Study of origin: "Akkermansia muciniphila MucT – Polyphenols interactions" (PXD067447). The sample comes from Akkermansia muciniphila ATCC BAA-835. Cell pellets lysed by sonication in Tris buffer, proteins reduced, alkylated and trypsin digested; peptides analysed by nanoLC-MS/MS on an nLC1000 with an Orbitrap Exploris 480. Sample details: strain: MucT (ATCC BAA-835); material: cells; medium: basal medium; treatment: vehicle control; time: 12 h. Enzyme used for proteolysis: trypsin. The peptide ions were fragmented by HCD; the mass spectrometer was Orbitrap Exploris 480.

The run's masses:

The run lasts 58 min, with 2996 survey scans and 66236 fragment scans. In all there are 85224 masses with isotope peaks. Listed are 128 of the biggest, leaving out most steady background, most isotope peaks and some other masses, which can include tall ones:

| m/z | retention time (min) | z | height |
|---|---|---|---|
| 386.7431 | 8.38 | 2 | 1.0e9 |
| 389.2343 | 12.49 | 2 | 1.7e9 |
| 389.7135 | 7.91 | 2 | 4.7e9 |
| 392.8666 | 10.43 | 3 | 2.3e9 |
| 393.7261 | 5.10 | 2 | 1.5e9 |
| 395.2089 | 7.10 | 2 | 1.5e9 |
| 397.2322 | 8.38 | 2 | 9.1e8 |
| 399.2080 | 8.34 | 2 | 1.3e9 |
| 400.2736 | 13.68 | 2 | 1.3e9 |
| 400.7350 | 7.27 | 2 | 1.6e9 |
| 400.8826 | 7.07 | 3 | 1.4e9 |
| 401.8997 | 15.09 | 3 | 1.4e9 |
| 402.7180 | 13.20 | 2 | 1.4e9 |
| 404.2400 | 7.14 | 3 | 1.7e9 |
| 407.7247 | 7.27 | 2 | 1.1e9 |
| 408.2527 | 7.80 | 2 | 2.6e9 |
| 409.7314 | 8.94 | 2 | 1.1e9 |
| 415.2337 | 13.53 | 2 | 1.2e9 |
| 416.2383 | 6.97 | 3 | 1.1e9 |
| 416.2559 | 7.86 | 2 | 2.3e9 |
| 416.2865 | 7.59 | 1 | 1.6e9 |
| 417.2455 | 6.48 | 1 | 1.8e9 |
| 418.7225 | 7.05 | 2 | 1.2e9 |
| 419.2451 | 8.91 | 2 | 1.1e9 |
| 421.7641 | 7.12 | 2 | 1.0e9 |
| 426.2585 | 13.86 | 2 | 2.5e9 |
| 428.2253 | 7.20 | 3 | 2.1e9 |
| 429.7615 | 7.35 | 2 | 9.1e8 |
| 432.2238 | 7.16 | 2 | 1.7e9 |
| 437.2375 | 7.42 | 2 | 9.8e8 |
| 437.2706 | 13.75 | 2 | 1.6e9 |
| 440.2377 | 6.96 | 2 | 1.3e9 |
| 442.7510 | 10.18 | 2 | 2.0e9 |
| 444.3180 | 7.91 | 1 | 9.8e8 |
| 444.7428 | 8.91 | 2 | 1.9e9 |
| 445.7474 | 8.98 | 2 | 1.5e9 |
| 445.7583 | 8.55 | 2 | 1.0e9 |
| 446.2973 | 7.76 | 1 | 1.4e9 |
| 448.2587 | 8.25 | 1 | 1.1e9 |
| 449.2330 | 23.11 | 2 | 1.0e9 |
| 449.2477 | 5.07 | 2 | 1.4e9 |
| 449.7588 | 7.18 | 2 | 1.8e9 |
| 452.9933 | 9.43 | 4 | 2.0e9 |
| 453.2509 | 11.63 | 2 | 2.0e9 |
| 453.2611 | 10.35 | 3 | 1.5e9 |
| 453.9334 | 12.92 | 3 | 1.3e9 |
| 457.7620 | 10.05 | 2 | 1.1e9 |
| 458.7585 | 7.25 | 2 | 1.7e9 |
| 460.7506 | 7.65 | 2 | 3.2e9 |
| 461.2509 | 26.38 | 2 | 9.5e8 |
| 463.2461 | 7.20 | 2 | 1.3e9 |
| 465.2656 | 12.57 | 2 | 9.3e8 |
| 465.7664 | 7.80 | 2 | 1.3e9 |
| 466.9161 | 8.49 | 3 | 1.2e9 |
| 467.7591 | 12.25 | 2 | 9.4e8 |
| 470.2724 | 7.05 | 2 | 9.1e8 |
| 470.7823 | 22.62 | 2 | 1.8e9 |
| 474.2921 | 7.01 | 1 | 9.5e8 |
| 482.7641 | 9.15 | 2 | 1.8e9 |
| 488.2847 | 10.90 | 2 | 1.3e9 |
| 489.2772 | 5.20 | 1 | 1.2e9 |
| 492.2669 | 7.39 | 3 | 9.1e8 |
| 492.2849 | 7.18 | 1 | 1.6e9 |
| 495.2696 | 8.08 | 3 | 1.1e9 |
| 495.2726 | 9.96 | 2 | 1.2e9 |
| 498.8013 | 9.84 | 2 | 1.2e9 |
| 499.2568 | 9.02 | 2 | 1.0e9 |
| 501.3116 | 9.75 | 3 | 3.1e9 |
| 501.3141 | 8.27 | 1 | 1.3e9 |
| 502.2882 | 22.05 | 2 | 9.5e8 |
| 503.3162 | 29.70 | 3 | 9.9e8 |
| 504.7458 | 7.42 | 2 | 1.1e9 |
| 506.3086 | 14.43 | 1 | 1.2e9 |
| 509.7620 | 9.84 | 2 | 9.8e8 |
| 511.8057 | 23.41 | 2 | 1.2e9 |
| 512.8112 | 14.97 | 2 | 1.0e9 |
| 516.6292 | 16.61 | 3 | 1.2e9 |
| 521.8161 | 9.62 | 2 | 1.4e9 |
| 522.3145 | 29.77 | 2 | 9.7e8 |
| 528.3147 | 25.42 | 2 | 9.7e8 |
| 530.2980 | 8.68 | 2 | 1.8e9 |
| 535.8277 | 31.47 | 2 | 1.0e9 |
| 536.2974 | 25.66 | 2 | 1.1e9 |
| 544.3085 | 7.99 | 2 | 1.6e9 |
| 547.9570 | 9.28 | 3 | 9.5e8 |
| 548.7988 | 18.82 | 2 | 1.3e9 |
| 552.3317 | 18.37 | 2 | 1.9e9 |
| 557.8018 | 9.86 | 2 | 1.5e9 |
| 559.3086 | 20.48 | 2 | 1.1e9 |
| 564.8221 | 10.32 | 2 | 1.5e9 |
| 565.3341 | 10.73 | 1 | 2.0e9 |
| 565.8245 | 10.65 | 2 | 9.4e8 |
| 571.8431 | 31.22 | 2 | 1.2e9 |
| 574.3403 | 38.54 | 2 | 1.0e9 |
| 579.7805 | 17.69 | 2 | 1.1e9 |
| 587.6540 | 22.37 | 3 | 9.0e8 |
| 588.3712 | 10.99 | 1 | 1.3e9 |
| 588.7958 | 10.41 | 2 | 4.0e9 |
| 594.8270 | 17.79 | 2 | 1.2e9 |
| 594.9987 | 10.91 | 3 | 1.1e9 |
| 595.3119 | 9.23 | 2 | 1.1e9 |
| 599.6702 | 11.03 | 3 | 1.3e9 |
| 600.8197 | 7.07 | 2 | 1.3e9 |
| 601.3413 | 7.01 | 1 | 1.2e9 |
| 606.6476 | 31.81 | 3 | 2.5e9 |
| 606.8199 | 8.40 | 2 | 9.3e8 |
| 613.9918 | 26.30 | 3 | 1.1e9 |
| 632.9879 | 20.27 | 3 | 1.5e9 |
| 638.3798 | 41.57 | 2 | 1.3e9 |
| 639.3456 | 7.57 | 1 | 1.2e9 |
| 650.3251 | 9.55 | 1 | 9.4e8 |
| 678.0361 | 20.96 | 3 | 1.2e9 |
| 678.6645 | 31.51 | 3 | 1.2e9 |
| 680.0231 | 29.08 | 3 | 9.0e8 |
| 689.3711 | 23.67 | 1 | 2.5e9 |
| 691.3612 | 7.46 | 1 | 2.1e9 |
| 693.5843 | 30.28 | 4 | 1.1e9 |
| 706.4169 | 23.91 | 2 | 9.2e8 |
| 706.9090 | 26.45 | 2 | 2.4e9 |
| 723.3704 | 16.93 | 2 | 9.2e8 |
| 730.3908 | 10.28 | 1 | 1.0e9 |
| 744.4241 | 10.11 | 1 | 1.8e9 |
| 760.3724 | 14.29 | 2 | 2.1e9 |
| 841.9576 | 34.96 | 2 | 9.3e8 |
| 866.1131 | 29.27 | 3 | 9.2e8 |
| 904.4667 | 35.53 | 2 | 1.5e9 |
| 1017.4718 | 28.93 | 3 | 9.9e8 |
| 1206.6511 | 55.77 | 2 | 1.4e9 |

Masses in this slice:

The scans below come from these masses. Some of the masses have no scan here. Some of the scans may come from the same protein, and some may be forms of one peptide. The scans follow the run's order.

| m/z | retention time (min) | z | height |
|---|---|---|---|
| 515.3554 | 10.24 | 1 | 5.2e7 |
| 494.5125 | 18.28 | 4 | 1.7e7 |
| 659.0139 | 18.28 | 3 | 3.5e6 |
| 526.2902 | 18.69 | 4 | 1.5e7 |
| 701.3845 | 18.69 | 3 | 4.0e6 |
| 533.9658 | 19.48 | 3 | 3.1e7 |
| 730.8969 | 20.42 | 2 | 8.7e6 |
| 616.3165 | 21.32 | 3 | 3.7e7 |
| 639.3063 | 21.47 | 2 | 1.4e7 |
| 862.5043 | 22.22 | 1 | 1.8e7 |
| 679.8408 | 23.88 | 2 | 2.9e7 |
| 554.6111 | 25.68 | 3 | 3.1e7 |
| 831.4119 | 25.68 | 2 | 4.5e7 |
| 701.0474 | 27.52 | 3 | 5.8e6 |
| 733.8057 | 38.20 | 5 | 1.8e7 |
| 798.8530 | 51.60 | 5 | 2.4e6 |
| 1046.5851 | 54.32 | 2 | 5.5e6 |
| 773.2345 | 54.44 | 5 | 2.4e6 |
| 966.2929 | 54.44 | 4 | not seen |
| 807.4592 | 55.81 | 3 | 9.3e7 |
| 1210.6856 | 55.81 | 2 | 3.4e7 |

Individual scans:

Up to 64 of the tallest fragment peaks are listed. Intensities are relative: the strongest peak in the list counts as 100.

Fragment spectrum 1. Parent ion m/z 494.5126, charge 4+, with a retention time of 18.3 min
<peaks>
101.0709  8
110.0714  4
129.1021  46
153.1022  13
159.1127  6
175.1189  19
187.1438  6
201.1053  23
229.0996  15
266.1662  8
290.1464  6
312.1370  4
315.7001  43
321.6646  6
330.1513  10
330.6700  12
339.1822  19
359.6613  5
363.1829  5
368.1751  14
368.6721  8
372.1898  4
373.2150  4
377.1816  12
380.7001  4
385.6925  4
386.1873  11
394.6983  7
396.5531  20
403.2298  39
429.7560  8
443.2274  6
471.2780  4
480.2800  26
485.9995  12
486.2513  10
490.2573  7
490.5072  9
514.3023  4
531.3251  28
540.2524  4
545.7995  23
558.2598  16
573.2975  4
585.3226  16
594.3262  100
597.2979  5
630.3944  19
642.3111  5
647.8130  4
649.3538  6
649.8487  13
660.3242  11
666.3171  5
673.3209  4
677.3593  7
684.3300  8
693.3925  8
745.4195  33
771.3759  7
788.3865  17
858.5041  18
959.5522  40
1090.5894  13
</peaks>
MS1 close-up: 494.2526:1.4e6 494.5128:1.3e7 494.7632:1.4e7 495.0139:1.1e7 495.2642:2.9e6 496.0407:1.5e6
Labelled peaks:
m/z 175.1189: y1 +R
m/z 290.1464: y2 +D
m/z 403.2298: y3 +L
m/z 531.3251: y4 +K
m/z 266.1662: y4 2+
m/z 630.3944: y5 +V
m/z 315.7001: y5 2+
m/z 745.4195: y6 +D
m/z 373.2150: y6 2+
m/z 858.5041: y7 +L
m/z 429.7560: y7 2+
m/z 959.5522: y8 +T
m/z 480.2800: y8 2+
m/z 1090.5894: y9 +M
m/z 545.7995: y9 2+
m/z 594.3262: y10 2+ +P
m/z 396.5531: y10 3+
m/z 573.2975: b6
m/z 660.3242: b7 +S
m/z 330.6700: b7 2+
m/z 788.3865: b8 +Q
m/z 394.6983: b8 2+
m/z 443.2274: b9 2+ +P
m/z 673.3209: b13 2+
m/z 514.3023: y4-NH3
m/z 471.2780: y8-H2O 2+
m/z 585.3226: y10-H2O 2+
m/z 649.3538: y11-H2O 2+
m/z 649.8487: y11-NH3 2+
m/z 321.6646: b7-H2O 2+
m/z 385.6925: b8-H2O 2+
m/z 386.1873: b8-NH3 2+
m/z 490.2573: precursor-NH3 4+
m/z 201.1053: PM-CO internal
m/z 229.0996: PM internal
m/z 558.2598: PMTLD internal
m/z 101.0709: imm. Q
m/z 490.5072: precursor-NH3 4+ iso1
Peptide candidates:
1) KGKDGSSQPMTLDVKLDR [99%]
Protein: Trypsin-like protein serine protease typically periplasmic contain C-terminal PDZ domain-like protein (Amuc_0670, B2UPX2)

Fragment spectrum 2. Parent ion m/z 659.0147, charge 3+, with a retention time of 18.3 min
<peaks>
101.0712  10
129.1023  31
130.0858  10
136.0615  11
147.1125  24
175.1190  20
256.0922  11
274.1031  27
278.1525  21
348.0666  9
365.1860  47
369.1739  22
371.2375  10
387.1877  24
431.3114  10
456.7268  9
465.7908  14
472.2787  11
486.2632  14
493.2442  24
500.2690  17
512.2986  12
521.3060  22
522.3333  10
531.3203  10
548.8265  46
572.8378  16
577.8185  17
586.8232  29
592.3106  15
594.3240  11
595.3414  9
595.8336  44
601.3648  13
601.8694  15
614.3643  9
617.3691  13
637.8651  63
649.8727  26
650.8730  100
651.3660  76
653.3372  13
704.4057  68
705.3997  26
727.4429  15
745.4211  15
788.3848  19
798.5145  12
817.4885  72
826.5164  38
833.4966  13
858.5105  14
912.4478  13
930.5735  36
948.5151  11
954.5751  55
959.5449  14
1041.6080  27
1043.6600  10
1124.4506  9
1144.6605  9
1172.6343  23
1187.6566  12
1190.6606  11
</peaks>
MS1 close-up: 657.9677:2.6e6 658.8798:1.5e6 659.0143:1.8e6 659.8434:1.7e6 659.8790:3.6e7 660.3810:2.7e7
The same neutral mass as scan 1, at another charge and at about the same time. The peaks in common include that scan's b8, y1, y4, y6, y7, y8 and y10 2+.
Labelled peaks:
m/z 175.1190: y1 +R
m/z 531.3203: y4 +KLD
m/z 745.4211: y6 +DV
m/z 858.5105: y7 +L
m/z 959.5449: y8 +T
m/z 1187.6566: y10 +PM
m/z 594.3240: y10 2+
m/z 486.2632: b5
m/z 788.3848: b8 +SSQ
m/z 278.1525: b6-H2O 2+
m/z 653.3372: precursor-NH3 3+
m/z 101.0712: imm. Q
Peptide candidates:
1) KGKDGSSQPMTLDVKLDR [90%]
Protein: Trypsin-like protein serine protease typically periplasmic contain C-terminal PDZ domain-like protein (Amuc_0670, B2UPX2)
Likely also present: TLRDKLVQSMK, charge 2, m/z 659.88; its peaks: y1 147.1125, y3 365.1860, b3 371.2375, y4 493.2442, y5 592.3106, b5 614.3643, b6 727.4429, b7 826.5164, y8 948.5151, b8 954.5751, b9 1041.6080, b10 1172.6343

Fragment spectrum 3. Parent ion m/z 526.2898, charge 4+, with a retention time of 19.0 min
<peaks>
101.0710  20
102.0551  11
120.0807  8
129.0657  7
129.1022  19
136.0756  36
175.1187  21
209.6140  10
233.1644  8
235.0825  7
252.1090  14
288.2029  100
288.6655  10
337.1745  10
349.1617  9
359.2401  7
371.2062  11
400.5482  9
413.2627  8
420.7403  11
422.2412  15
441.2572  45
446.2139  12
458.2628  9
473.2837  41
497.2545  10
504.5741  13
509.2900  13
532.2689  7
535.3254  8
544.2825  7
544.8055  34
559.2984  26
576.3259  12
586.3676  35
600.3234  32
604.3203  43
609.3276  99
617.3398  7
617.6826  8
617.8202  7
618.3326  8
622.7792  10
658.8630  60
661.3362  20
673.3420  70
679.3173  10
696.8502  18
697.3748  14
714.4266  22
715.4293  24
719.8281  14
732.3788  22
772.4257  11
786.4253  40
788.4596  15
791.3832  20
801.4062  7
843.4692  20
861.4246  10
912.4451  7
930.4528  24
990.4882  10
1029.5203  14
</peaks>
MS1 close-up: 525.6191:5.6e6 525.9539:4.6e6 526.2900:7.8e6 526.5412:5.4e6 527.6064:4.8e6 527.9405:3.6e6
Labelled peaks:
m/z 175.1187: y1 +R
m/z 288.2029: y2 +I
m/z 532.2689: y4 +ED
m/z 788.4596: y6 +KK
m/z 509.2900: y8 2+ +TQ
m/z 544.8055: y9 2+ +A
m/z 609.3276: y10 2+ +E
m/z 658.8630: y11 2+ +V
m/z 772.4257: y13 2+ +NL
m/z 617.6826: y16 3+ +PPL
m/z 252.1090: b2 +NH
m/z 349.1617: b3 +P
m/z 446.2139: b4 +P
m/z 559.2984: b5 +L
m/z 673.3420: b6 +N
m/z 337.1745: b6 2+
m/z 786.4253: b7 +L
m/z 600.3234: y10-H2O 2+
m/z 235.0825: b2-NH3
m/z 422.2412: PPLN internal
m/z 535.3254: PPLNL internal
m/z 101.0710: imm. Q
m/z 102.0551: imm. E
Peptide candidates:
1) NHPPLNLVEATQKKEDIR [99%]
Protein: Trypsin-like protein serine protease typically periplasmic contain C-terminal PDZ domain-like protein (Amuc_0670, B2UPX2)
Likely also present: ARAAAYQEQINAIR, charge 3, m/z 525.62; its peaks: y3 359.2401, b5 441.2572, y4 473.2837, y5 586.3676, b6 604.3203, y6 714.4266, b7 732.3788, y7 843.4692, b8 861.4246

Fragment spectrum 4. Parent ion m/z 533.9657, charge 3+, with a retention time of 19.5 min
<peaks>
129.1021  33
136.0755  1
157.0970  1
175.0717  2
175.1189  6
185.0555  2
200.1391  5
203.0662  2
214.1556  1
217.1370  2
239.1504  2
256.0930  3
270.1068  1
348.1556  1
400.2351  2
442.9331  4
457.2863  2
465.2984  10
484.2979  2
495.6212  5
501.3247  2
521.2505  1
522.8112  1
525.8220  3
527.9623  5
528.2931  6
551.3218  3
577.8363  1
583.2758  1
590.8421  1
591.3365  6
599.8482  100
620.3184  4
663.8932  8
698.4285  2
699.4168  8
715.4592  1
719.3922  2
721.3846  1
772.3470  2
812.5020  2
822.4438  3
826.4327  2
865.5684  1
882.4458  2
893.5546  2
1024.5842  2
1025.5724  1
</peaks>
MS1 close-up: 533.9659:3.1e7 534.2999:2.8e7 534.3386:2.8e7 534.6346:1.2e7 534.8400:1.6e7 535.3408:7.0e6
Labelled peaks:
m/z 175.1189: y1 +R
m/z 501.3247: y4 +GIR
m/z 715.4592: y6 +TL
m/z 465.2984: y8 2+ +TI
m/z 522.8112: y9 2+ +D
m/z 551.3218: y10 2+ +G
m/z 599.8482: y11 2+ +P
m/z 663.8932: y12 2+ +K
m/z 442.9331: y12 3+
m/z 699.4168: y13 2+ +A
m/z 495.6212: y14 3+ +S
m/z 203.0662: b2 +DS
m/z 772.3470: b8
m/z 484.2979: y4-NH3
m/z 698.4285: y6-NH3
m/z 590.8421: y11-H2O 2+
m/z 591.3365: y11-NH3 2+
m/z 185.0555: b2-H2O
m/z 256.0930: b3-H2O
m/z 175.0717: a2
m/z 527.9623: precursor-H2O 3+
m/z 528.2931: precursor-NH3 3+
m/z 200.1391: AK internal
m/z 270.1068: PGD internal
Peptide candidates:
1) DSAKPGDTITLGIRR [99%]
Protein: Trypsin-like protein serine protease typically periplasmic contain C-terminal PDZ domain-like protein (Amuc_0670, B2UPX2)

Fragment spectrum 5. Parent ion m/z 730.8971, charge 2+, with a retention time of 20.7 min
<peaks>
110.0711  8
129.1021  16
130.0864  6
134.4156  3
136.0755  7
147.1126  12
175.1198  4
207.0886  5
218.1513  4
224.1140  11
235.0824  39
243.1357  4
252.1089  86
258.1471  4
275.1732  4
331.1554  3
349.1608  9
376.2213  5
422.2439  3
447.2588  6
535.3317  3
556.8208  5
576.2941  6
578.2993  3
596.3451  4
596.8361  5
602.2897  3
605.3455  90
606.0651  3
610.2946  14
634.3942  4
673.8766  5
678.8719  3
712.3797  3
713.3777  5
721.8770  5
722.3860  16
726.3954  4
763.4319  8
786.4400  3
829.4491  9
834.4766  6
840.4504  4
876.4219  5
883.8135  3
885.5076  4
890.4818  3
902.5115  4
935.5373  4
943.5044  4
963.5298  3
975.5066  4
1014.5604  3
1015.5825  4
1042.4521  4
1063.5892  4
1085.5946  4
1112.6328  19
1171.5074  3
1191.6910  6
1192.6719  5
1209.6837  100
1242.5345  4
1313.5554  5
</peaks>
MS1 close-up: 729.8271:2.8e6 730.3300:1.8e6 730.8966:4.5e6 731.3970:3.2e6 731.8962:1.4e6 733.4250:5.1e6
Relative to scan 3, the neutral mass is about 641.35 Da lighter. Shared peaks include that scan's b2, b3 and b7. Shifted by that mass: that scan's y6 to 147.1126 (y1 here).
Labelled peaks:
m/z 147.1126: y1 +K
m/z 275.1732: y2 +Q
m/z 376.2213: y3 +T
m/z 447.2588: y4 +A
m/z 576.2941: y5 +E
m/z 902.5115: y8 +NLV
m/z 1015.5825: y9 +L
m/z 1112.6328: y10 +P
m/z 556.8208: y10 2+
m/z 1209.6837: y11 +P
m/z 605.3455: y11 2+
m/z 673.8766: y12 2+ +H
m/z 252.1089: b2 +NH
m/z 349.1608: b3 +P
m/z 786.4400: b7
m/z 885.5076: b8 +V
m/z 1085.5946: b10 +EA
m/z 129.1021: y1-H2O
m/z 130.0864: y1-NH3
m/z 258.1471: y2-NH3
m/z 1191.6910: y11-H2O
m/z 1192.6719: y11-NH3
m/z 596.3451: y11-H2O 2+
m/z 596.8361: y11-NH3 2+
m/z 235.0824: b2-NH3
m/z 331.1554: b3-H2O
m/z 224.1140: a2
m/z 721.8770: precursor-H2O 2+
m/z 722.3860: precursor-NH3 2+
m/z 422.2439: PPLN internal
m/z 634.3942: PPLNLV internal
m/z 110.0711: imm. H
Peptide candidates:
1) NHPPLNLVEATQK [99%]
Protein: Trypsin-like protein serine protease typically periplasmic contain C-terminal PDZ domain-like protein (Amuc_0670, B2UPX2)

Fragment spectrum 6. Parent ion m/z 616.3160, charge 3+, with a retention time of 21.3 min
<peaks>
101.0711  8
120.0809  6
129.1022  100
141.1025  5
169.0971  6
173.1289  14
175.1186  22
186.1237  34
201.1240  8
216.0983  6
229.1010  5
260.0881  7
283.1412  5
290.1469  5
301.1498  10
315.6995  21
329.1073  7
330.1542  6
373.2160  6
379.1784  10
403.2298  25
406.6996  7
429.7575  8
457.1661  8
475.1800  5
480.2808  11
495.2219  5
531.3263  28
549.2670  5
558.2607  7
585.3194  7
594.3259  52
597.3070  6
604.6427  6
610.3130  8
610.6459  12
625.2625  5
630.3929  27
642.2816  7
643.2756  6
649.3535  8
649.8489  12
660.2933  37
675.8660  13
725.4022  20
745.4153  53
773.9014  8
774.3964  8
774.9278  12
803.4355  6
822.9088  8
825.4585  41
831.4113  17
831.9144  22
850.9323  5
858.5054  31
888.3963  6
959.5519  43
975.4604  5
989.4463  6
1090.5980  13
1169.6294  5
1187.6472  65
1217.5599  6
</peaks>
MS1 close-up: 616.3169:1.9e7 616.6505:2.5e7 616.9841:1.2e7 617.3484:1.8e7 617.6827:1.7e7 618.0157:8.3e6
Relative to scan 1, the neutral mass is about 128.10 Da lighter. Shared peaks include that scan's y6, y6 2+, y7, y7 2+, y8, y8 2+, y9 and y10 2+. Moved by the same mass, divided by the ion's charge: scan 1's b8 to 660.2933 (b7 here), b9 2+ to 379.1784 (b8 2+ here).
Labelled peaks:
m/z 175.1186: y1 +R
m/z 290.1469: y2 +D
m/z 403.2298: y3 +L
m/z 531.3263: y4 +K
m/z 630.3929: y5 +V
m/z 315.6995: y5 2+
m/z 745.4153: y6 +D
m/z 373.2160: y6 2+
m/z 858.5054: y7 +L
m/z 429.7575: y7 2+
m/z 959.5519: y8 +T
m/z 480.2808: y8 2+
m/z 1090.5980: y9 +M
m/z 1187.6472: y10 +P
m/z 594.3259: y10 2+
m/z 773.9014: y14 2+
m/z 831.4113: y15 2+ +D
m/z 597.3070: y16 3+ +K
m/z 186.1237: b2 +GK
m/z 301.1498: b3 +D
m/z 660.2933: b7
m/z 379.1784: b8 2+ +P
m/z 888.3963: b9 +M
m/z 989.4463: b10 +T
m/z 495.2219: b10 2+
m/z 1217.5599: b12 +LD
m/z 1169.6294: y10-H2O
m/z 585.3194: y10-H2O 2+
m/z 649.3535: y11-H2O 2+
m/z 649.8489: y11-NH3 2+
m/z 822.9088: y15-NH3 2+
m/z 169.0971: b2-NH3
m/z 283.1412: b3-H2O
m/z 642.2816: b7-H2O
m/z 643.2756: b7-NH3
m/z 610.3130: precursor-H2O 3+
m/z 610.6459: precursor-NH3 3+
m/z 216.0983: SQ internal
m/z 229.1010: PM internal
m/z 260.0881: DGS internal
m/z 558.2607: PMTLD internal
m/z 101.0711: imm. Q
m/z 774.3964: y14 2+ iso1
m/z 831.9144: y15 2+ iso1
Peptide candidates:
1) GKDGSSQPMTLDVKLDR [99%]
Protein: Trypsin-like protein serine protease typically periplasmic contain C-terminal PDZ domain-like protein (Amuc_0670, B2UPX2)

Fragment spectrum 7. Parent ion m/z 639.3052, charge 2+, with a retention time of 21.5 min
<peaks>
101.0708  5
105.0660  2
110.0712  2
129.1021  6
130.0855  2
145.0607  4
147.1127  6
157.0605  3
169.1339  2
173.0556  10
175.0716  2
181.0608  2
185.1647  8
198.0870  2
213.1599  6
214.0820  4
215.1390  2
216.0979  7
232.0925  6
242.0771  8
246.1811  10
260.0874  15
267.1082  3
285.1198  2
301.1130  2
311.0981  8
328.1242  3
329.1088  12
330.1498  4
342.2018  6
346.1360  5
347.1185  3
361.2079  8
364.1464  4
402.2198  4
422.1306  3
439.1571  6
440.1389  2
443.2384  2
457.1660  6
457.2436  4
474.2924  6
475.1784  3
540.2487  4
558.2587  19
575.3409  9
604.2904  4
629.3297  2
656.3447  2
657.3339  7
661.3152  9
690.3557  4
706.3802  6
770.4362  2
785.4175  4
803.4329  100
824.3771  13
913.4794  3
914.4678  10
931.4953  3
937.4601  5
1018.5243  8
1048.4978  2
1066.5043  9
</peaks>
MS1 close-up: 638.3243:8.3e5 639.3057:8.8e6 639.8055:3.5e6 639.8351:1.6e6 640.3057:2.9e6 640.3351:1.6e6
Labelled peaks:
m/z 147.1127: y1 +K
m/z 246.1811: y2 +V
m/z 361.2079: y3 +D
m/z 474.2924: y4 +L
m/z 575.3409: y5 +T
m/z 706.3802: y6 +M
m/z 803.4329: y7 +P
m/z 402.2198: y7 2+
m/z 931.4953: y8 +Q
m/z 1018.5243: y9 +S
m/z 173.0556: b2 +DG
m/z 260.0874: b3 +S
m/z 347.1185: b4 +S
m/z 475.1784: b5 +Q
m/z 129.1021: y1-H2O
m/z 130.0855: y1-NH3
m/z 785.4175: y7-H2O
m/z 913.4794: y8-H2O
m/z 914.4678: y8-NH3
m/z 457.2436: y8-H2O 2+
m/z 242.0771: b3-H2O
m/z 329.1088: b4-H2O
m/z 457.1660: b5-H2O
m/z 145.0607: a2
m/z 232.0925: a3
m/z 157.0605: SS-H2O internal
m/z 175.0716: SS internal
m/z 198.0870: SQ-H2O internal
m/z 215.1390: TL internal
m/z 216.0979: SQ internal
m/z 330.1498: PMT internal
m/z 558.2587: PMTLD internal
m/z 101.0708: imm. Q
Peptide candidates:
1) DGSSQPMTLDVK [99%]
Protein: Trypsin-like protein serine protease typically periplasmic contain C-terminal PDZ domain-like protein (Amuc_0670, B2UPX2)
Likely also present: IVEIYGPESSGK, charge 2, m/z 639.84; its peaks: b2 213.1599, b3 342.2018, y6 604.2904, y7 661.3152, y8 824.3771, y9 937.4601, y10 1066.5043

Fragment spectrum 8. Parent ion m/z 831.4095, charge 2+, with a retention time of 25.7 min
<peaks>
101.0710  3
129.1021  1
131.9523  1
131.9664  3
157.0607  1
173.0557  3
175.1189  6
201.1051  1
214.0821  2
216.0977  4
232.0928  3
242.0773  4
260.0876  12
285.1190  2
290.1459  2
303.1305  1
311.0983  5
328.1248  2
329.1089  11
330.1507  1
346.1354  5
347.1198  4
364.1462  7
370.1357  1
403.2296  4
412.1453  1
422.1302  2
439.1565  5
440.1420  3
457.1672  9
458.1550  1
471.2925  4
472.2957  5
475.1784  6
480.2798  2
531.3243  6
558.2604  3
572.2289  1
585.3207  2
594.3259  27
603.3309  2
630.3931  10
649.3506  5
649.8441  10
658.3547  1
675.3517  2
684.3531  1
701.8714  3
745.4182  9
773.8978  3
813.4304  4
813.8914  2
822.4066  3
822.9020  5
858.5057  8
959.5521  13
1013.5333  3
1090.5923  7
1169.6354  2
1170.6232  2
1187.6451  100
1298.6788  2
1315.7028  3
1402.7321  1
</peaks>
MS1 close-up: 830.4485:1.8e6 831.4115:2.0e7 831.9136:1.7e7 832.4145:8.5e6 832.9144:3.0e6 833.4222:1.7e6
Compared with scan 6, the neutral mass is about 185.12 Da lighter. The peaks in common include that scan's y6, y7, y8, y8 2+, y9, y10, y10 2+ and y14 2+. Moved by the same mass: scan 6's b7 to 475.1784 (b5 here).
Labelled peaks:
m/z 175.1189: y1 +R
m/z 290.1459: y2 +D
m/z 403.2296: y3 +L
m/z 531.3243: y4 +K
m/z 630.3931: y5 +V
m/z 745.4182: y6 +D
m/z 858.5057: y7 +L
m/z 959.5521: y8 +T
m/z 480.2798: y8 2+
m/z 1090.5923: y9 +M
m/z 1187.6451: y10 +P
m/z 594.3259: y10 2+
m/z 1315.7028: y11 +Q
m/z 658.3547: y11 2+
m/z 1402.7321: y12 +S
m/z 701.8714: y12 2+
m/z 773.8978: y14 2+ +GS
m/z 173.0557: b2 +DG
m/z 260.0876: b3 +S
m/z 347.1198: b4 +S
m/z 475.1784: b5 +Q
m/z 572.2289: b6 +P
m/z 1169.6354: y10-H2O
m/z 1170.6232: y10-NH3
m/z 585.3207: y10-H2O 2+
m/z 1298.6788: y11-NH3
m/z 649.3506: y11-H2O 2+
m/z 649.8441: y11-NH3 2+
m/z 242.0773: b3-H2O
m/z 329.1089: b4-H2O
m/z 457.1672: b5-H2O
m/z 458.1550: b5-NH3
m/z 232.0928: a3
m/z 822.4066: precursor-H2O 2+
m/z 822.9020: precursor-NH3 2+
m/z 216.0977: SQ internal
m/z 285.1190: SSQ-H2O internal
m/z 303.1305: SSQ internal
m/z 330.1507: PMT internal
m/z 558.2604: PMTLD internal
m/z 101.0710: imm. Q
Peptide candidates:
1) DGSSQPMTLDVKLDR [99%]
Protein: Trypsin-like protein serine protease typically periplasmic contain C-terminal PDZ domain-like protein (Amuc_0670, B2UPX2)

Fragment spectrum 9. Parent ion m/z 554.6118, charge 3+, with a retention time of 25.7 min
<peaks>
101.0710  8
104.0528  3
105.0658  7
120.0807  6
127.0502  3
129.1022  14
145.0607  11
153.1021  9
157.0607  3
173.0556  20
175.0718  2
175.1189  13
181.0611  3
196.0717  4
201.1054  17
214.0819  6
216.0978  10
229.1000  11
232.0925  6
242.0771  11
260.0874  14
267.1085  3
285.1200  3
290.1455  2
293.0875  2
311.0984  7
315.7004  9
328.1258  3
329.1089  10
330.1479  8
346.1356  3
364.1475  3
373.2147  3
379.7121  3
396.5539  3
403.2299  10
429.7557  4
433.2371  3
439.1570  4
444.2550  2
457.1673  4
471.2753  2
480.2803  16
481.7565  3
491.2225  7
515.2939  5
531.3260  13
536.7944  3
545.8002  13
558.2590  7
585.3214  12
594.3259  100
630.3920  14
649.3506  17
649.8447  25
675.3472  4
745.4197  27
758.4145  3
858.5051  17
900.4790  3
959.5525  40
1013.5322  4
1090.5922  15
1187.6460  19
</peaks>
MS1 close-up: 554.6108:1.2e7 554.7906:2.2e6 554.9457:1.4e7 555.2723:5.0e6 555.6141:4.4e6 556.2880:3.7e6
Same neutral mass as scan 8, at another charge and at about the same time. Recurring here: that scan's y5, y6, y7, y8, y8 2+, y9, y10 and y10 2+.
Labelled peaks:
m/z 175.1189: y1 +R
m/z 290.1455: y2 +D
m/z 403.2299: y3 +L
m/z 531.3260: y4 +K
m/z 630.3920: y5 +V
m/z 315.7004: y5 2+
m/z 745.4197: y6 +D
m/z 373.2147: y6 2+
m/z 858.5051: y7 +L
m/z 429.7557: y7 2+
m/z 959.5525: y8 +T
m/z 480.2803: y8 2+
m/z 1090.5922: y9 +M
m/z 545.8002: y9 2+
m/z 1187.6460: y10 +P
m/z 594.3259: y10 2+
m/z 173.0556: b2 +DG
m/z 260.0874: b3 +S
m/z 471.2753: y8-H2O 2+
m/z 536.7944: y9-H2O 2+
m/z 585.3214: y10-H2O 2+
m/z 649.3506: y11-H2O 2+
m/z 649.8447: y11-NH3 2+
m/z 242.0771: b3-H2O
m/z 329.1089: b4-H2O
m/z 457.1673: b5-H2O
m/z 145.0607: a2
m/z 232.0925: a3
m/z 157.0607: SS-H2O internal
m/z 175.0718: SS internal
m/z 201.1054: PM-CO internal
m/z 216.0978: SQ internal
m/z 229.1000: PM internal
m/z 330.1479: PMT internal
m/z 558.2590: PMTLD internal
m/z 101.0710: imm. Q
m/z 104.0528: imm. M
Peptide candidates:
1) DGSSQPMTLDVKLDR [99%]
Protein: Trypsin-like protein serine protease typically periplasmic contain C-terminal PDZ domain-like protein (Amuc_0670, B2UPX2)

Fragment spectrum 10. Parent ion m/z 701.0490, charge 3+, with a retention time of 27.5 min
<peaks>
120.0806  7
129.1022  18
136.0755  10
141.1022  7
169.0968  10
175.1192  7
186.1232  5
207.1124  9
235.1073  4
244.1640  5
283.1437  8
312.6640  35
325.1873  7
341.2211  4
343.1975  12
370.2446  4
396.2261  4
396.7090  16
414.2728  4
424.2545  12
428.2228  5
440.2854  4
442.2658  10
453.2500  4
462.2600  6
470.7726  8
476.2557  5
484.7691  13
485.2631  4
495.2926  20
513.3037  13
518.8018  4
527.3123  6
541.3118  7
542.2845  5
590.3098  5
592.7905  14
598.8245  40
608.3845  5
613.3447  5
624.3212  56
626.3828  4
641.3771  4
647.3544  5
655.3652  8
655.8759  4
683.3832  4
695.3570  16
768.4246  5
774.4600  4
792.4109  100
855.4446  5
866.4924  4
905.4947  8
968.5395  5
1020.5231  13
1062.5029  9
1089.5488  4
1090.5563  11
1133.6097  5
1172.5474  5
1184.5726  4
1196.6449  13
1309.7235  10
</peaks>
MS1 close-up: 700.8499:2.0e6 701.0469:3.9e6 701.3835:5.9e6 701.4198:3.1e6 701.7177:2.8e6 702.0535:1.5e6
Labelled peaks:
m/z 175.1192: y1 +R
m/z 624.3212: y6
m/z 312.6640: y6 2+
m/z 695.3570: y7 +A
m/z 792.4109: y8 +P
m/z 396.7090: y8 2+
m/z 905.4947: y9 +L
m/z 453.2500: y9 2+
m/z 1020.5231: y10 +D
m/z 1133.6097: y11 +L
m/z 235.1073: b2 +SF
m/z 613.3447: b5 +KHL
m/z 855.4446: b7 +NQ
m/z 428.2228: b7 2+
m/z 968.5395: b8 +L
m/z 484.7691: b8 2+
m/z 541.3118: b9 2+ +L
m/z 1196.6449: b10 +D
m/z 598.8245: b10 2+
m/z 1309.7235: b11 +L
m/z 655.3652: b11 2+
m/z 476.2557: b8-NH3 2+
m/z 590.3098: b10-NH3 2+
m/z 141.1022: PA-CO internal
m/z 169.0968: PA internal
m/z 120.0806: imm. F
Peptide candidates:
1) SFKHLNQLLDLPAPGGTHR [99%]
Protein: Trypsin-like protein serine protease typically periplasmic contain C-terminal PDZ domain-like protein (Amuc_0670, B2UPX2)

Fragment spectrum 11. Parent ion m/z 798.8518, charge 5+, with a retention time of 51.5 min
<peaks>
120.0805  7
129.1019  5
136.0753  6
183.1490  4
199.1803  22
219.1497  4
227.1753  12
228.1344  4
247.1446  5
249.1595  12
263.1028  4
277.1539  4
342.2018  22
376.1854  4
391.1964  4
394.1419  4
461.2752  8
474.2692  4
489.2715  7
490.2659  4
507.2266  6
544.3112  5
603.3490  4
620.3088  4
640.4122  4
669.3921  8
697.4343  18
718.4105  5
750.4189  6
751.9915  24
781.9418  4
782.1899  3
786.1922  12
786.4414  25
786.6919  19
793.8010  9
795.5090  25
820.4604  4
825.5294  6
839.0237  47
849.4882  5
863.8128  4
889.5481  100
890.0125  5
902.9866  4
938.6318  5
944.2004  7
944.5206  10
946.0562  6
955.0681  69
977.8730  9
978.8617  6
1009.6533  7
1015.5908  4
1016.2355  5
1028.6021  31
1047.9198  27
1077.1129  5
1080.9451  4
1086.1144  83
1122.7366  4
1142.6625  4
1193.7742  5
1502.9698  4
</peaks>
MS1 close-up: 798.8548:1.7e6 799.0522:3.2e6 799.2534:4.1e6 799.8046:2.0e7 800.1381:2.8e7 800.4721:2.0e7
Labelled peaks:
m/z 669.3921: y12 2+
m/z 863.8128: y23 3+
m/z 944.2004: y26 3+ +GAL
m/z 977.8730: y27 3+ +T
m/z 1047.9198: y29 3+ +PL
m/z 1080.9451: y30 3+ +V
m/z 277.1539: b2 +IY
m/z 391.1964: b4 +GG
m/z 603.3490: b6 +LV
m/z 750.4189: b7 +F
m/z 849.4882: b8 +V
m/z 129.1019: y1-H2O
m/z 786.4414: y7-NH3
m/z 1142.6625: b11-H2O
m/z 249.1595: a2
m/z 120.0805: imm. F
m/z 136.0753: imm. Y
Peptide candidates:
1) IYGGLVFVPLTGALMGEINKLSKNHPPLNLVEATQKK [90%]
Protein: Trypsin-like protein serine protease typically periplasmic contain C-terminal PDZ domain-like protein (Amuc_0670, B2UPX2)
Likely also present: LLDFMTSSPVIAIALKGPGVIVR, charge 3, m/z 799.80; its peaks: b2 227.1753, b3 342.2018, b4 489.2715, b5 620.3088, y6 640.4122, y7 697.4343, y8 825.5294, y10 1009.6533, y11 1122.7366, y12 1193.7742, y15 1502.9698

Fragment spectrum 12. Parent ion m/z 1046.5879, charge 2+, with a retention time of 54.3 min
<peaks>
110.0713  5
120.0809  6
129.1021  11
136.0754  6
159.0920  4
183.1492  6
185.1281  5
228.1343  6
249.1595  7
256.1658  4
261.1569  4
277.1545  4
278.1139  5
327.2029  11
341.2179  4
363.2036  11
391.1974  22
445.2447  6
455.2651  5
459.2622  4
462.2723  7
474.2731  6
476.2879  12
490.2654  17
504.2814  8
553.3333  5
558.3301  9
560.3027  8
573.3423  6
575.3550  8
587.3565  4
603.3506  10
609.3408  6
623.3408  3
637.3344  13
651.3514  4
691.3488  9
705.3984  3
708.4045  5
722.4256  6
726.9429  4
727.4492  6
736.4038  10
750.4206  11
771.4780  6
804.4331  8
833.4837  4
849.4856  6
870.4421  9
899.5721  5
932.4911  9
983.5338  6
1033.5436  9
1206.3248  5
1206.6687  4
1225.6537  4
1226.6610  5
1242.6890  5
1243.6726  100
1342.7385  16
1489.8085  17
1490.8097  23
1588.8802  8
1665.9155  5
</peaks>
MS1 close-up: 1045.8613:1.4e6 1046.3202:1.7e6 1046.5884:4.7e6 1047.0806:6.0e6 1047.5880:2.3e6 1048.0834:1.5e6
Compared with scan 11, the neutral mass is about 1898.06 Da lighter. The peaks in common include scan 11's b2, b4, b6, b7 and b8.
Labelled peaks:
m/z 261.1569: y2 +NK
m/z 560.3027: y5 +GEI
m/z 691.3488: y6 +M
m/z 804.4331: y7 +L
m/z 932.4911: y9 +GA
m/z 1033.5436: y10 +T
m/z 1243.6726: y12 +PL
m/z 1342.7385: y13 +V
m/z 1489.8085: y14 +F
m/z 1588.8802: y15 +V
m/z 277.1545: b2 +IY
m/z 391.1974: b4 +GG
m/z 504.2814: b5 +L
m/z 603.3506: b6 +V
m/z 750.4206: b7 +F
m/z 849.4856: b8 +V
m/z 129.1021: y1-H2O
m/z 1225.6537: y12-H2O
m/z 1226.6610: y12-NH3
m/z 736.4038: y14-H2O 2+
m/z 249.1595: a2
m/z 363.2036: a4
m/z 476.2879: a5
m/z 575.3550: a6
m/z 722.4256: a7
m/z 185.1281: AL internal
m/z 228.1343: IN internal
m/z 278.1139: YGG internal
m/z 327.2029: GGLV internal
m/z 553.3333: PLTGAL internal
m/z 120.0809: imm. F
m/z 136.0754: imm. Y
m/z 1490.8097: y14 iso1
Peptide candidates:
1) IYGGLVFVPLTGALMGEINK [90%]
Protein: Trypsin-like protein serine protease typically periplasmic contain C-terminal PDZ domain-like protein (Amuc_0670, B2UPX2)

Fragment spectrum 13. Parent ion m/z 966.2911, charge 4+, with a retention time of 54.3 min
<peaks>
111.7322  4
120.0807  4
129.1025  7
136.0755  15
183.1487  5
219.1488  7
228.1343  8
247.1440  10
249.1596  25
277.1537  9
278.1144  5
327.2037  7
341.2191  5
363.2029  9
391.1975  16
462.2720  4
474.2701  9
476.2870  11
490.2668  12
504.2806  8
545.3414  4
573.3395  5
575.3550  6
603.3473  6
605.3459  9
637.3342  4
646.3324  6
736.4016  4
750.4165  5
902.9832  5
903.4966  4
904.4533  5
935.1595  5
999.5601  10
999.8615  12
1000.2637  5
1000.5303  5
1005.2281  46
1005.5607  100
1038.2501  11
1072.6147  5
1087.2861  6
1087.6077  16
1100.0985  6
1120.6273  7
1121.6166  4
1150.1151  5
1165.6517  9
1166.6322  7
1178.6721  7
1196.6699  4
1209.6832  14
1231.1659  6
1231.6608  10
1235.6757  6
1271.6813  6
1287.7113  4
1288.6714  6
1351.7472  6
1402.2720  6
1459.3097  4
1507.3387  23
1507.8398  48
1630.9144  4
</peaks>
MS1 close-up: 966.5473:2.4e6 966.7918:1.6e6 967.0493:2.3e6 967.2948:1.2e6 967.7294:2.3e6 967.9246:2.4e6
Relative to scan 11, the neutral mass is about 128.09 Da lighter. The peaks in common include that scan's b2, b4, b6 and b7. Moved by the same mass, divided by the ion's charge: scan 11's y12 2+ to 605.3459 (y11 2+ here), y27 3+ to 935.1595 (y26 3+ here), y29 3+ to 1005.2281 (y28 3+ here), y30 3+ to 1038.2501 (y29 3+ here).
Labelled peaks:
m/z 1209.6832: y11
m/z 605.3459: y11 2+
m/z 1072.6147: y19 2+
m/z 1165.6517: y21 2+ +GE
m/z 1231.1659: y22 2+ +M
m/z 1287.7113: y23 2+ +L
m/z 1351.7472: y25 2+ +GA
m/z 1402.2720: y26 2+ +T
m/z 935.1595: y26 3+
m/z 1507.3387: y28 2+ +PL
m/z 1005.2281: y28 3+
m/z 1038.2501: y29 3+ +V
m/z 1087.2861: y30 3+ +F
m/z 277.1537: b2 +IY
m/z 391.1975: b4 +GG
m/z 504.2806: b5 +L
m/z 603.3473: b6 +V
m/z 750.4165: b7 +F
m/z 1196.6699: b34 3+
m/z 129.1025: y1-H2O
m/z 249.1596: a2
m/z 363.2029: a4
m/z 476.2870: a5
m/z 575.3550: a6
m/z 228.1343: GGL internal
m/z 278.1144: YGG internal
m/z 327.2037: NLV internal
m/z 341.2191: LNL internal
m/z 120.0807: imm. F
m/z 136.0755: imm. Y
m/z 1005.5607: y28 3+ iso1
m/z 1231.6608: y22 2+ iso1
m/z 1507.8398: y28 2+ iso1
Peptide candidates:
1) IYGGLVFVPLTGALMGEINKLSKNHPPLNLVEATQK [90%]
Protein: Trypsin-like protein serine protease typically periplasmic contain C-terminal PDZ domain-like protein (Amuc_0670, B2UPX2)

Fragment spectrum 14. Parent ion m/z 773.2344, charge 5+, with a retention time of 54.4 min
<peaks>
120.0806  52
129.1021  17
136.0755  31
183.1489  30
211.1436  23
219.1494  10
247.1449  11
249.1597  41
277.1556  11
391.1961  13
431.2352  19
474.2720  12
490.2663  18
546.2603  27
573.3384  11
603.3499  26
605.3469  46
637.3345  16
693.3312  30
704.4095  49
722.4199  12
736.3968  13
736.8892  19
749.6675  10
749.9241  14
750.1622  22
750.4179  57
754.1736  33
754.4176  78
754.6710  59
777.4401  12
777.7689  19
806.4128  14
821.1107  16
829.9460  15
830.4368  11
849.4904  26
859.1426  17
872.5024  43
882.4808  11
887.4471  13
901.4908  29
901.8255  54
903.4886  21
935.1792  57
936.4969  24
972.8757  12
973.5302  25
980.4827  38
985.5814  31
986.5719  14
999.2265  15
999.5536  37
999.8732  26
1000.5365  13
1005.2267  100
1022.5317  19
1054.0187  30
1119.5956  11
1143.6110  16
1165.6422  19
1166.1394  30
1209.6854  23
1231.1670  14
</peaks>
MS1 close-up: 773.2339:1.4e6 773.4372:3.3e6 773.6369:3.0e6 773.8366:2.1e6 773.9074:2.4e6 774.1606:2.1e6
Same neutral mass as scan 13, in a different charge state and at about the same time. The peaks in common include that scan's b6, b7, y11, y11 2+, y21 2+, y22 2+, y26 3+ and y28 3+.
Labelled peaks:
m/z 1209.6854: y11
m/z 605.3469: y11 2+
m/z 1165.6422: y21 2+
m/z 777.4401: y21 3+
m/z 1231.1670: y22 2+ +M
m/z 821.1107: y22 3+
m/z 882.4808: y24 3+ +AL
m/z 901.4908: y25 3+ +G
m/z 935.1792: y26 3+ +T
m/z 972.8757: y27 3+ +L
m/z 1005.2267: y28 3+ +P
m/z 277.1556: b2 +IY
m/z 391.1961: b4 +GG
m/z 603.3499: b6 +LV
m/z 750.4179: b7 +F
m/z 849.4904: b8 +V
m/z 129.1021: y1-H2O
m/z 829.9460: y15-NH3 2+
m/z 249.1597: a2
m/z 722.4199: a7
m/z 120.0806: imm. F
m/z 136.0755: imm. Y
m/z 777.7689: y21 3+ iso1
m/z 901.8255: y25 3+ iso1
m/z 1166.1394: y21 2+ iso1
Peptide candidates:
1) IYGGLVFVPLTGALMGEINKLSKNHPPLNLVEATQK [90%]
Protein: Trypsin-like protein serine protease typically periplasmic contain C-terminal PDZ domain-like protein (Amuc_0670, B2UPX2)
Likely also present: RVYATLPAIFGEDWPQKALELFDAGGAR, charge 4, m/z 773.66; its peaks: y5 431.2352, y6 546.2603, y7 693.3312, b6 704.4095, y8 806.4128, b8 872.5024, b9 985.5814

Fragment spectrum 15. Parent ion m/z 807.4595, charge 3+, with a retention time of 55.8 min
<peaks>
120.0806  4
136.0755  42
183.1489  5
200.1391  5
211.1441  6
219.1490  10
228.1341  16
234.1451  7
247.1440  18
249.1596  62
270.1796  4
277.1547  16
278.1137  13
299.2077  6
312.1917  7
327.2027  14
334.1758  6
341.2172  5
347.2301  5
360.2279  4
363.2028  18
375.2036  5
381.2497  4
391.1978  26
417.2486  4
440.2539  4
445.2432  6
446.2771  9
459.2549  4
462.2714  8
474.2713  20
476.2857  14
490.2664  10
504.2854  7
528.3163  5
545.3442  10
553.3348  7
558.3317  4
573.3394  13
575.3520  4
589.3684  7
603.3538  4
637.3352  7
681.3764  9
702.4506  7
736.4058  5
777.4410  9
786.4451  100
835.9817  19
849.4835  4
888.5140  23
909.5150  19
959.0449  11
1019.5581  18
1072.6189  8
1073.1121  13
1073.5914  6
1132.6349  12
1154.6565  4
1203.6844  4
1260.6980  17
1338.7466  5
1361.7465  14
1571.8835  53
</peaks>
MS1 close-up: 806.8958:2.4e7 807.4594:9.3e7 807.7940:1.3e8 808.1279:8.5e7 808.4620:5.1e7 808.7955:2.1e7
Against scan 12, this peptide measures about 328.20 Da heavier. Shared peaks include scan 12's b2, b4, b5, b6 and b8. Moved by the same mass: scan 12's y5 to 888.5140 (y8 here), y6 to 1019.5581 (y9 here), y7 to 1132.6349 (y10 here), y9 to 1260.6980 (y12 here), y10 to 1361.7465 (y13 here).
Labelled peaks:
m/z 234.1451: y2 +SK
m/z 347.2301: y3 +L
m/z 589.3684: y5 +NK
m/z 702.4506: y6 +I
m/z 888.5140: y8 +GE
m/z 1019.5581: y9 +M
m/z 1132.6349: y10 +L
m/z 1203.6844: y11 +A
m/z 1260.6980: y12 +G
m/z 1361.7465: y13 +T
m/z 681.3764: y13 2+
m/z 1571.8835: y15 +PL
m/z 786.4451: y15 2+
m/z 835.9817: y16 2+ +V
m/z 909.5150: y17 2+ +F
m/z 959.0449: y18 2+ +V
m/z 1072.6189: y21 2+ +GGL
m/z 277.1547: b2 +IY
m/z 334.1758: b3 +G
m/z 391.1978: b4 +G
m/z 504.2854: b5 +L
m/z 603.3538: b6 +V
m/z 849.4835: b8 +FV
m/z 777.4410: y15-H2O 2+
m/z 249.1596: a2
m/z 363.2028: a4
m/z 476.2857: a5
m/z 575.3520: a6
m/z 183.1489: PL-CO internal
m/z 200.1391: IN-CO internal
m/z 211.1441: PL internal
m/z 219.1490: VF-CO internal
m/z 228.1341: IN internal
m/z 247.1440: VF internal
m/z 270.1796: GLV internal
m/z 278.1137: YGG internal
m/z 312.1917: PLT internal
m/z 327.2027: GGLV internal
m/z 360.2279: LVF internal
m/z 417.2486: GLVF internal
m/z 440.2539: PLTGA internal
m/z 553.3348: PLTGAL internal
m/z 120.0806: imm. F
m/z 136.0755: imm. Y
m/z 1073.1121: y21 2+ iso1
Peptide candidates:
1) IYGGLVFVPLTGALMGEINKLSK [99%]
Protein: Trypsin-like protein serine protease typically periplasmic contain C-terminal PDZ domain-like protein (Amuc_0670, B2UPX2)

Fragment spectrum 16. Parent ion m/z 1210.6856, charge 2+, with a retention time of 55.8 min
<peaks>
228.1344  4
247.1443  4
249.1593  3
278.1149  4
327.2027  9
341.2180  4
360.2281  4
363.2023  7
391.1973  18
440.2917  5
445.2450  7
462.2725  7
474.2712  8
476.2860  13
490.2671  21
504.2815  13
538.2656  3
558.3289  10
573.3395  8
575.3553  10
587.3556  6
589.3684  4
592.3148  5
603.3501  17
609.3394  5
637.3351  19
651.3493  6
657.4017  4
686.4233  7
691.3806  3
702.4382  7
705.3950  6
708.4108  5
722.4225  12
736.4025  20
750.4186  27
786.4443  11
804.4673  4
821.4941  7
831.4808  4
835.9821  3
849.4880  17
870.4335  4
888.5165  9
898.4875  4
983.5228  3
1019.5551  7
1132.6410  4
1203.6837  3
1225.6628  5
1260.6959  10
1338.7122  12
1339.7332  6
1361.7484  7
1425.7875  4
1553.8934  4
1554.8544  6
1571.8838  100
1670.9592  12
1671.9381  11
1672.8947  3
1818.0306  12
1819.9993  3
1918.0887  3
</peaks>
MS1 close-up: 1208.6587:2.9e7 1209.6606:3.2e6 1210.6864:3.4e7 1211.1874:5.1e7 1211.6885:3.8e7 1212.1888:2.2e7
The same neutral mass as scan 15, in a different charge state and at about the same time. Shared peaks include scan 15's y9, y10, y11, y12, y13, y15, y15 2+ and y16 2+.
Labelled peaks:
m/z 589.3684: y5
m/z 888.5165: y8 +GEI
m/z 1019.5551: y9 +M
m/z 1132.6410: y10 +L
m/z 1203.6837: y11 +A
m/z 1260.6959: y12 +G
m/z 1361.7484: y13 +T
m/z 1571.8838: y15 +PL
m/z 786.4443: y15 2+
m/z 1670.9592: y16 +V
m/z 835.9821: y16 2+
m/z 1818.0306: y17 +F
m/z 391.1973: b4
m/z 504.2815: b5 +L
m/z 603.3501: b6 +V
m/z 750.4186: b7 +F
m/z 849.4880: b8 +V
m/z 1554.8544: y15-NH3
m/z 249.1593: a2
m/z 363.2023: a4
m/z 476.2860: a5
m/z 575.3553: a6
m/z 722.4225: a7
m/z 821.4941: a8
m/z 228.1344: IN internal
m/z 247.1443: VF internal
m/z 278.1149: YGG internal
m/z 327.2027: GGLV internal
m/z 360.2281: LVF internal
Peptide candidates:
1) IYGGLVFVPLTGALMGEINKLSK [99%]
Protein: Trypsin-like protein serine protease typically periplasmic contain C-terminal PDZ domain-like protein (Amuc_0670, B2UPX2)

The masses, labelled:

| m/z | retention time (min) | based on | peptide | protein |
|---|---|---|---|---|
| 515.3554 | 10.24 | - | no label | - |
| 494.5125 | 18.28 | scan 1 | KGKDGSSQPMTLDVKLDR | Trypsin-like protein serine protease typically periplasmic contain C-terminal PDZ domain-like protein (B2UPX2) |
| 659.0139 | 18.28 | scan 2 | KGKDGSSQPMTLDVKLDR | Trypsin-like protein serine protease typically periplasmic contain C-terminal PDZ domain-like protein (B2UPX2) |
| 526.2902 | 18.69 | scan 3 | NHPPLNLVEATQKKEDIR | Trypsin-like protein serine protease typically periplasmic contain C-terminal PDZ domain-like protein (B2UPX2) |
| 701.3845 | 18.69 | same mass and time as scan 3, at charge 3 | NHPPLNLVEATQKKEDIR | Trypsin-like protein serine protease typically periplasmic contain C-terminal PDZ domain-like protein (B2UPX2) |
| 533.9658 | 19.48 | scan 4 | DSAKPGDTITLGIRR | Trypsin-like protein serine protease typically periplasmic contain C-terminal PDZ domain-like protein (B2UPX2) |
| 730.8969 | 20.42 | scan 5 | NHPPLNLVEATQK | Trypsin-like protein serine protease typically periplasmic contain C-terminal PDZ domain-like protein (B2UPX2) |
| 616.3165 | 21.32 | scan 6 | GKDGSSQPMTLDVKLDR | Trypsin-like protein serine protease typically periplasmic contain C-terminal PDZ domain-like protein (B2UPX2) |
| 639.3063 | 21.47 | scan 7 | DGSSQPMTLDVK | Trypsin-like protein serine protease typically periplasmic contain C-terminal PDZ domain-like protein (B2UPX2) |
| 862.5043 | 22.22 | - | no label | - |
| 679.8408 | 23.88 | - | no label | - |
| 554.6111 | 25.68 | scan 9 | DGSSQPMTLDVKLDR | Trypsin-like protein serine protease typically periplasmic contain C-terminal PDZ domain-like protein (B2UPX2) |
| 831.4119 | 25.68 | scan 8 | DGSSQPMTLDVKLDR | Trypsin-like protein serine protease typically periplasmic contain C-terminal PDZ domain-like protein (B2UPX2) |
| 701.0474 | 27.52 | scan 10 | SFKHLNQLLDLPAPGGTHR | Trypsin-like protein serine protease typically periplasmic contain C-terminal PDZ domain-like protein (B2UPX2) |
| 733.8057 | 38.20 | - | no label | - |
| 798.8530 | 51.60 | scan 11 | IYGGLVFVPLTGALMGEINKLSKNHPPLNLVEATQKK | Trypsin-like protein serine protease typically periplasmic contain C-terminal PDZ domain-like protein (B2UPX2) |
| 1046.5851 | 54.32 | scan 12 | IYGGLVFVPLTGALMGEINK | Trypsin-like protein serine protease typically periplasmic contain C-terminal PDZ domain-like protein (B2UPX2) |
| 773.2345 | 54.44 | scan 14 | IYGGLVFVPLTGALMGEINKLSKNHPPLNLVEATQK | Trypsin-like protein serine protease typically periplasmic contain C-terminal PDZ domain-like protein (B2UPX2) |
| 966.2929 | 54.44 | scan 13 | IYGGLVFVPLTGALMGEINKLSKNHPPLNLVEATQK | Trypsin-like protein serine protease typically periplasmic contain C-terminal PDZ domain-like protein (B2UPX2) |
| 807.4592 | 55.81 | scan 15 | IYGGLVFVPLTGALMGEINKLSK | Trypsin-like protein serine protease typically periplasmic contain C-terminal PDZ domain-like protein (B2UPX2) |
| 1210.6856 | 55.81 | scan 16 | IYGGLVFVPLTGALMGEINKLSK | Trypsin-like protein serine protease typically periplasmic contain C-terminal PDZ domain-like protein (B2UPX2) |

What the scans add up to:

- Scans 1, 2, 3, 4, 5, 6, 7, 8, 9, 10, 11, 12, 13, 14, 15 and 16: 12 peptides of Trypsin-like protein serine protease typically periplasmic contain C-terminal PDZ domain-like protein (Amuc_0670, B2UPX2). These scans cover residues 340-372, 393-433 and 473-491 of its 526 residues.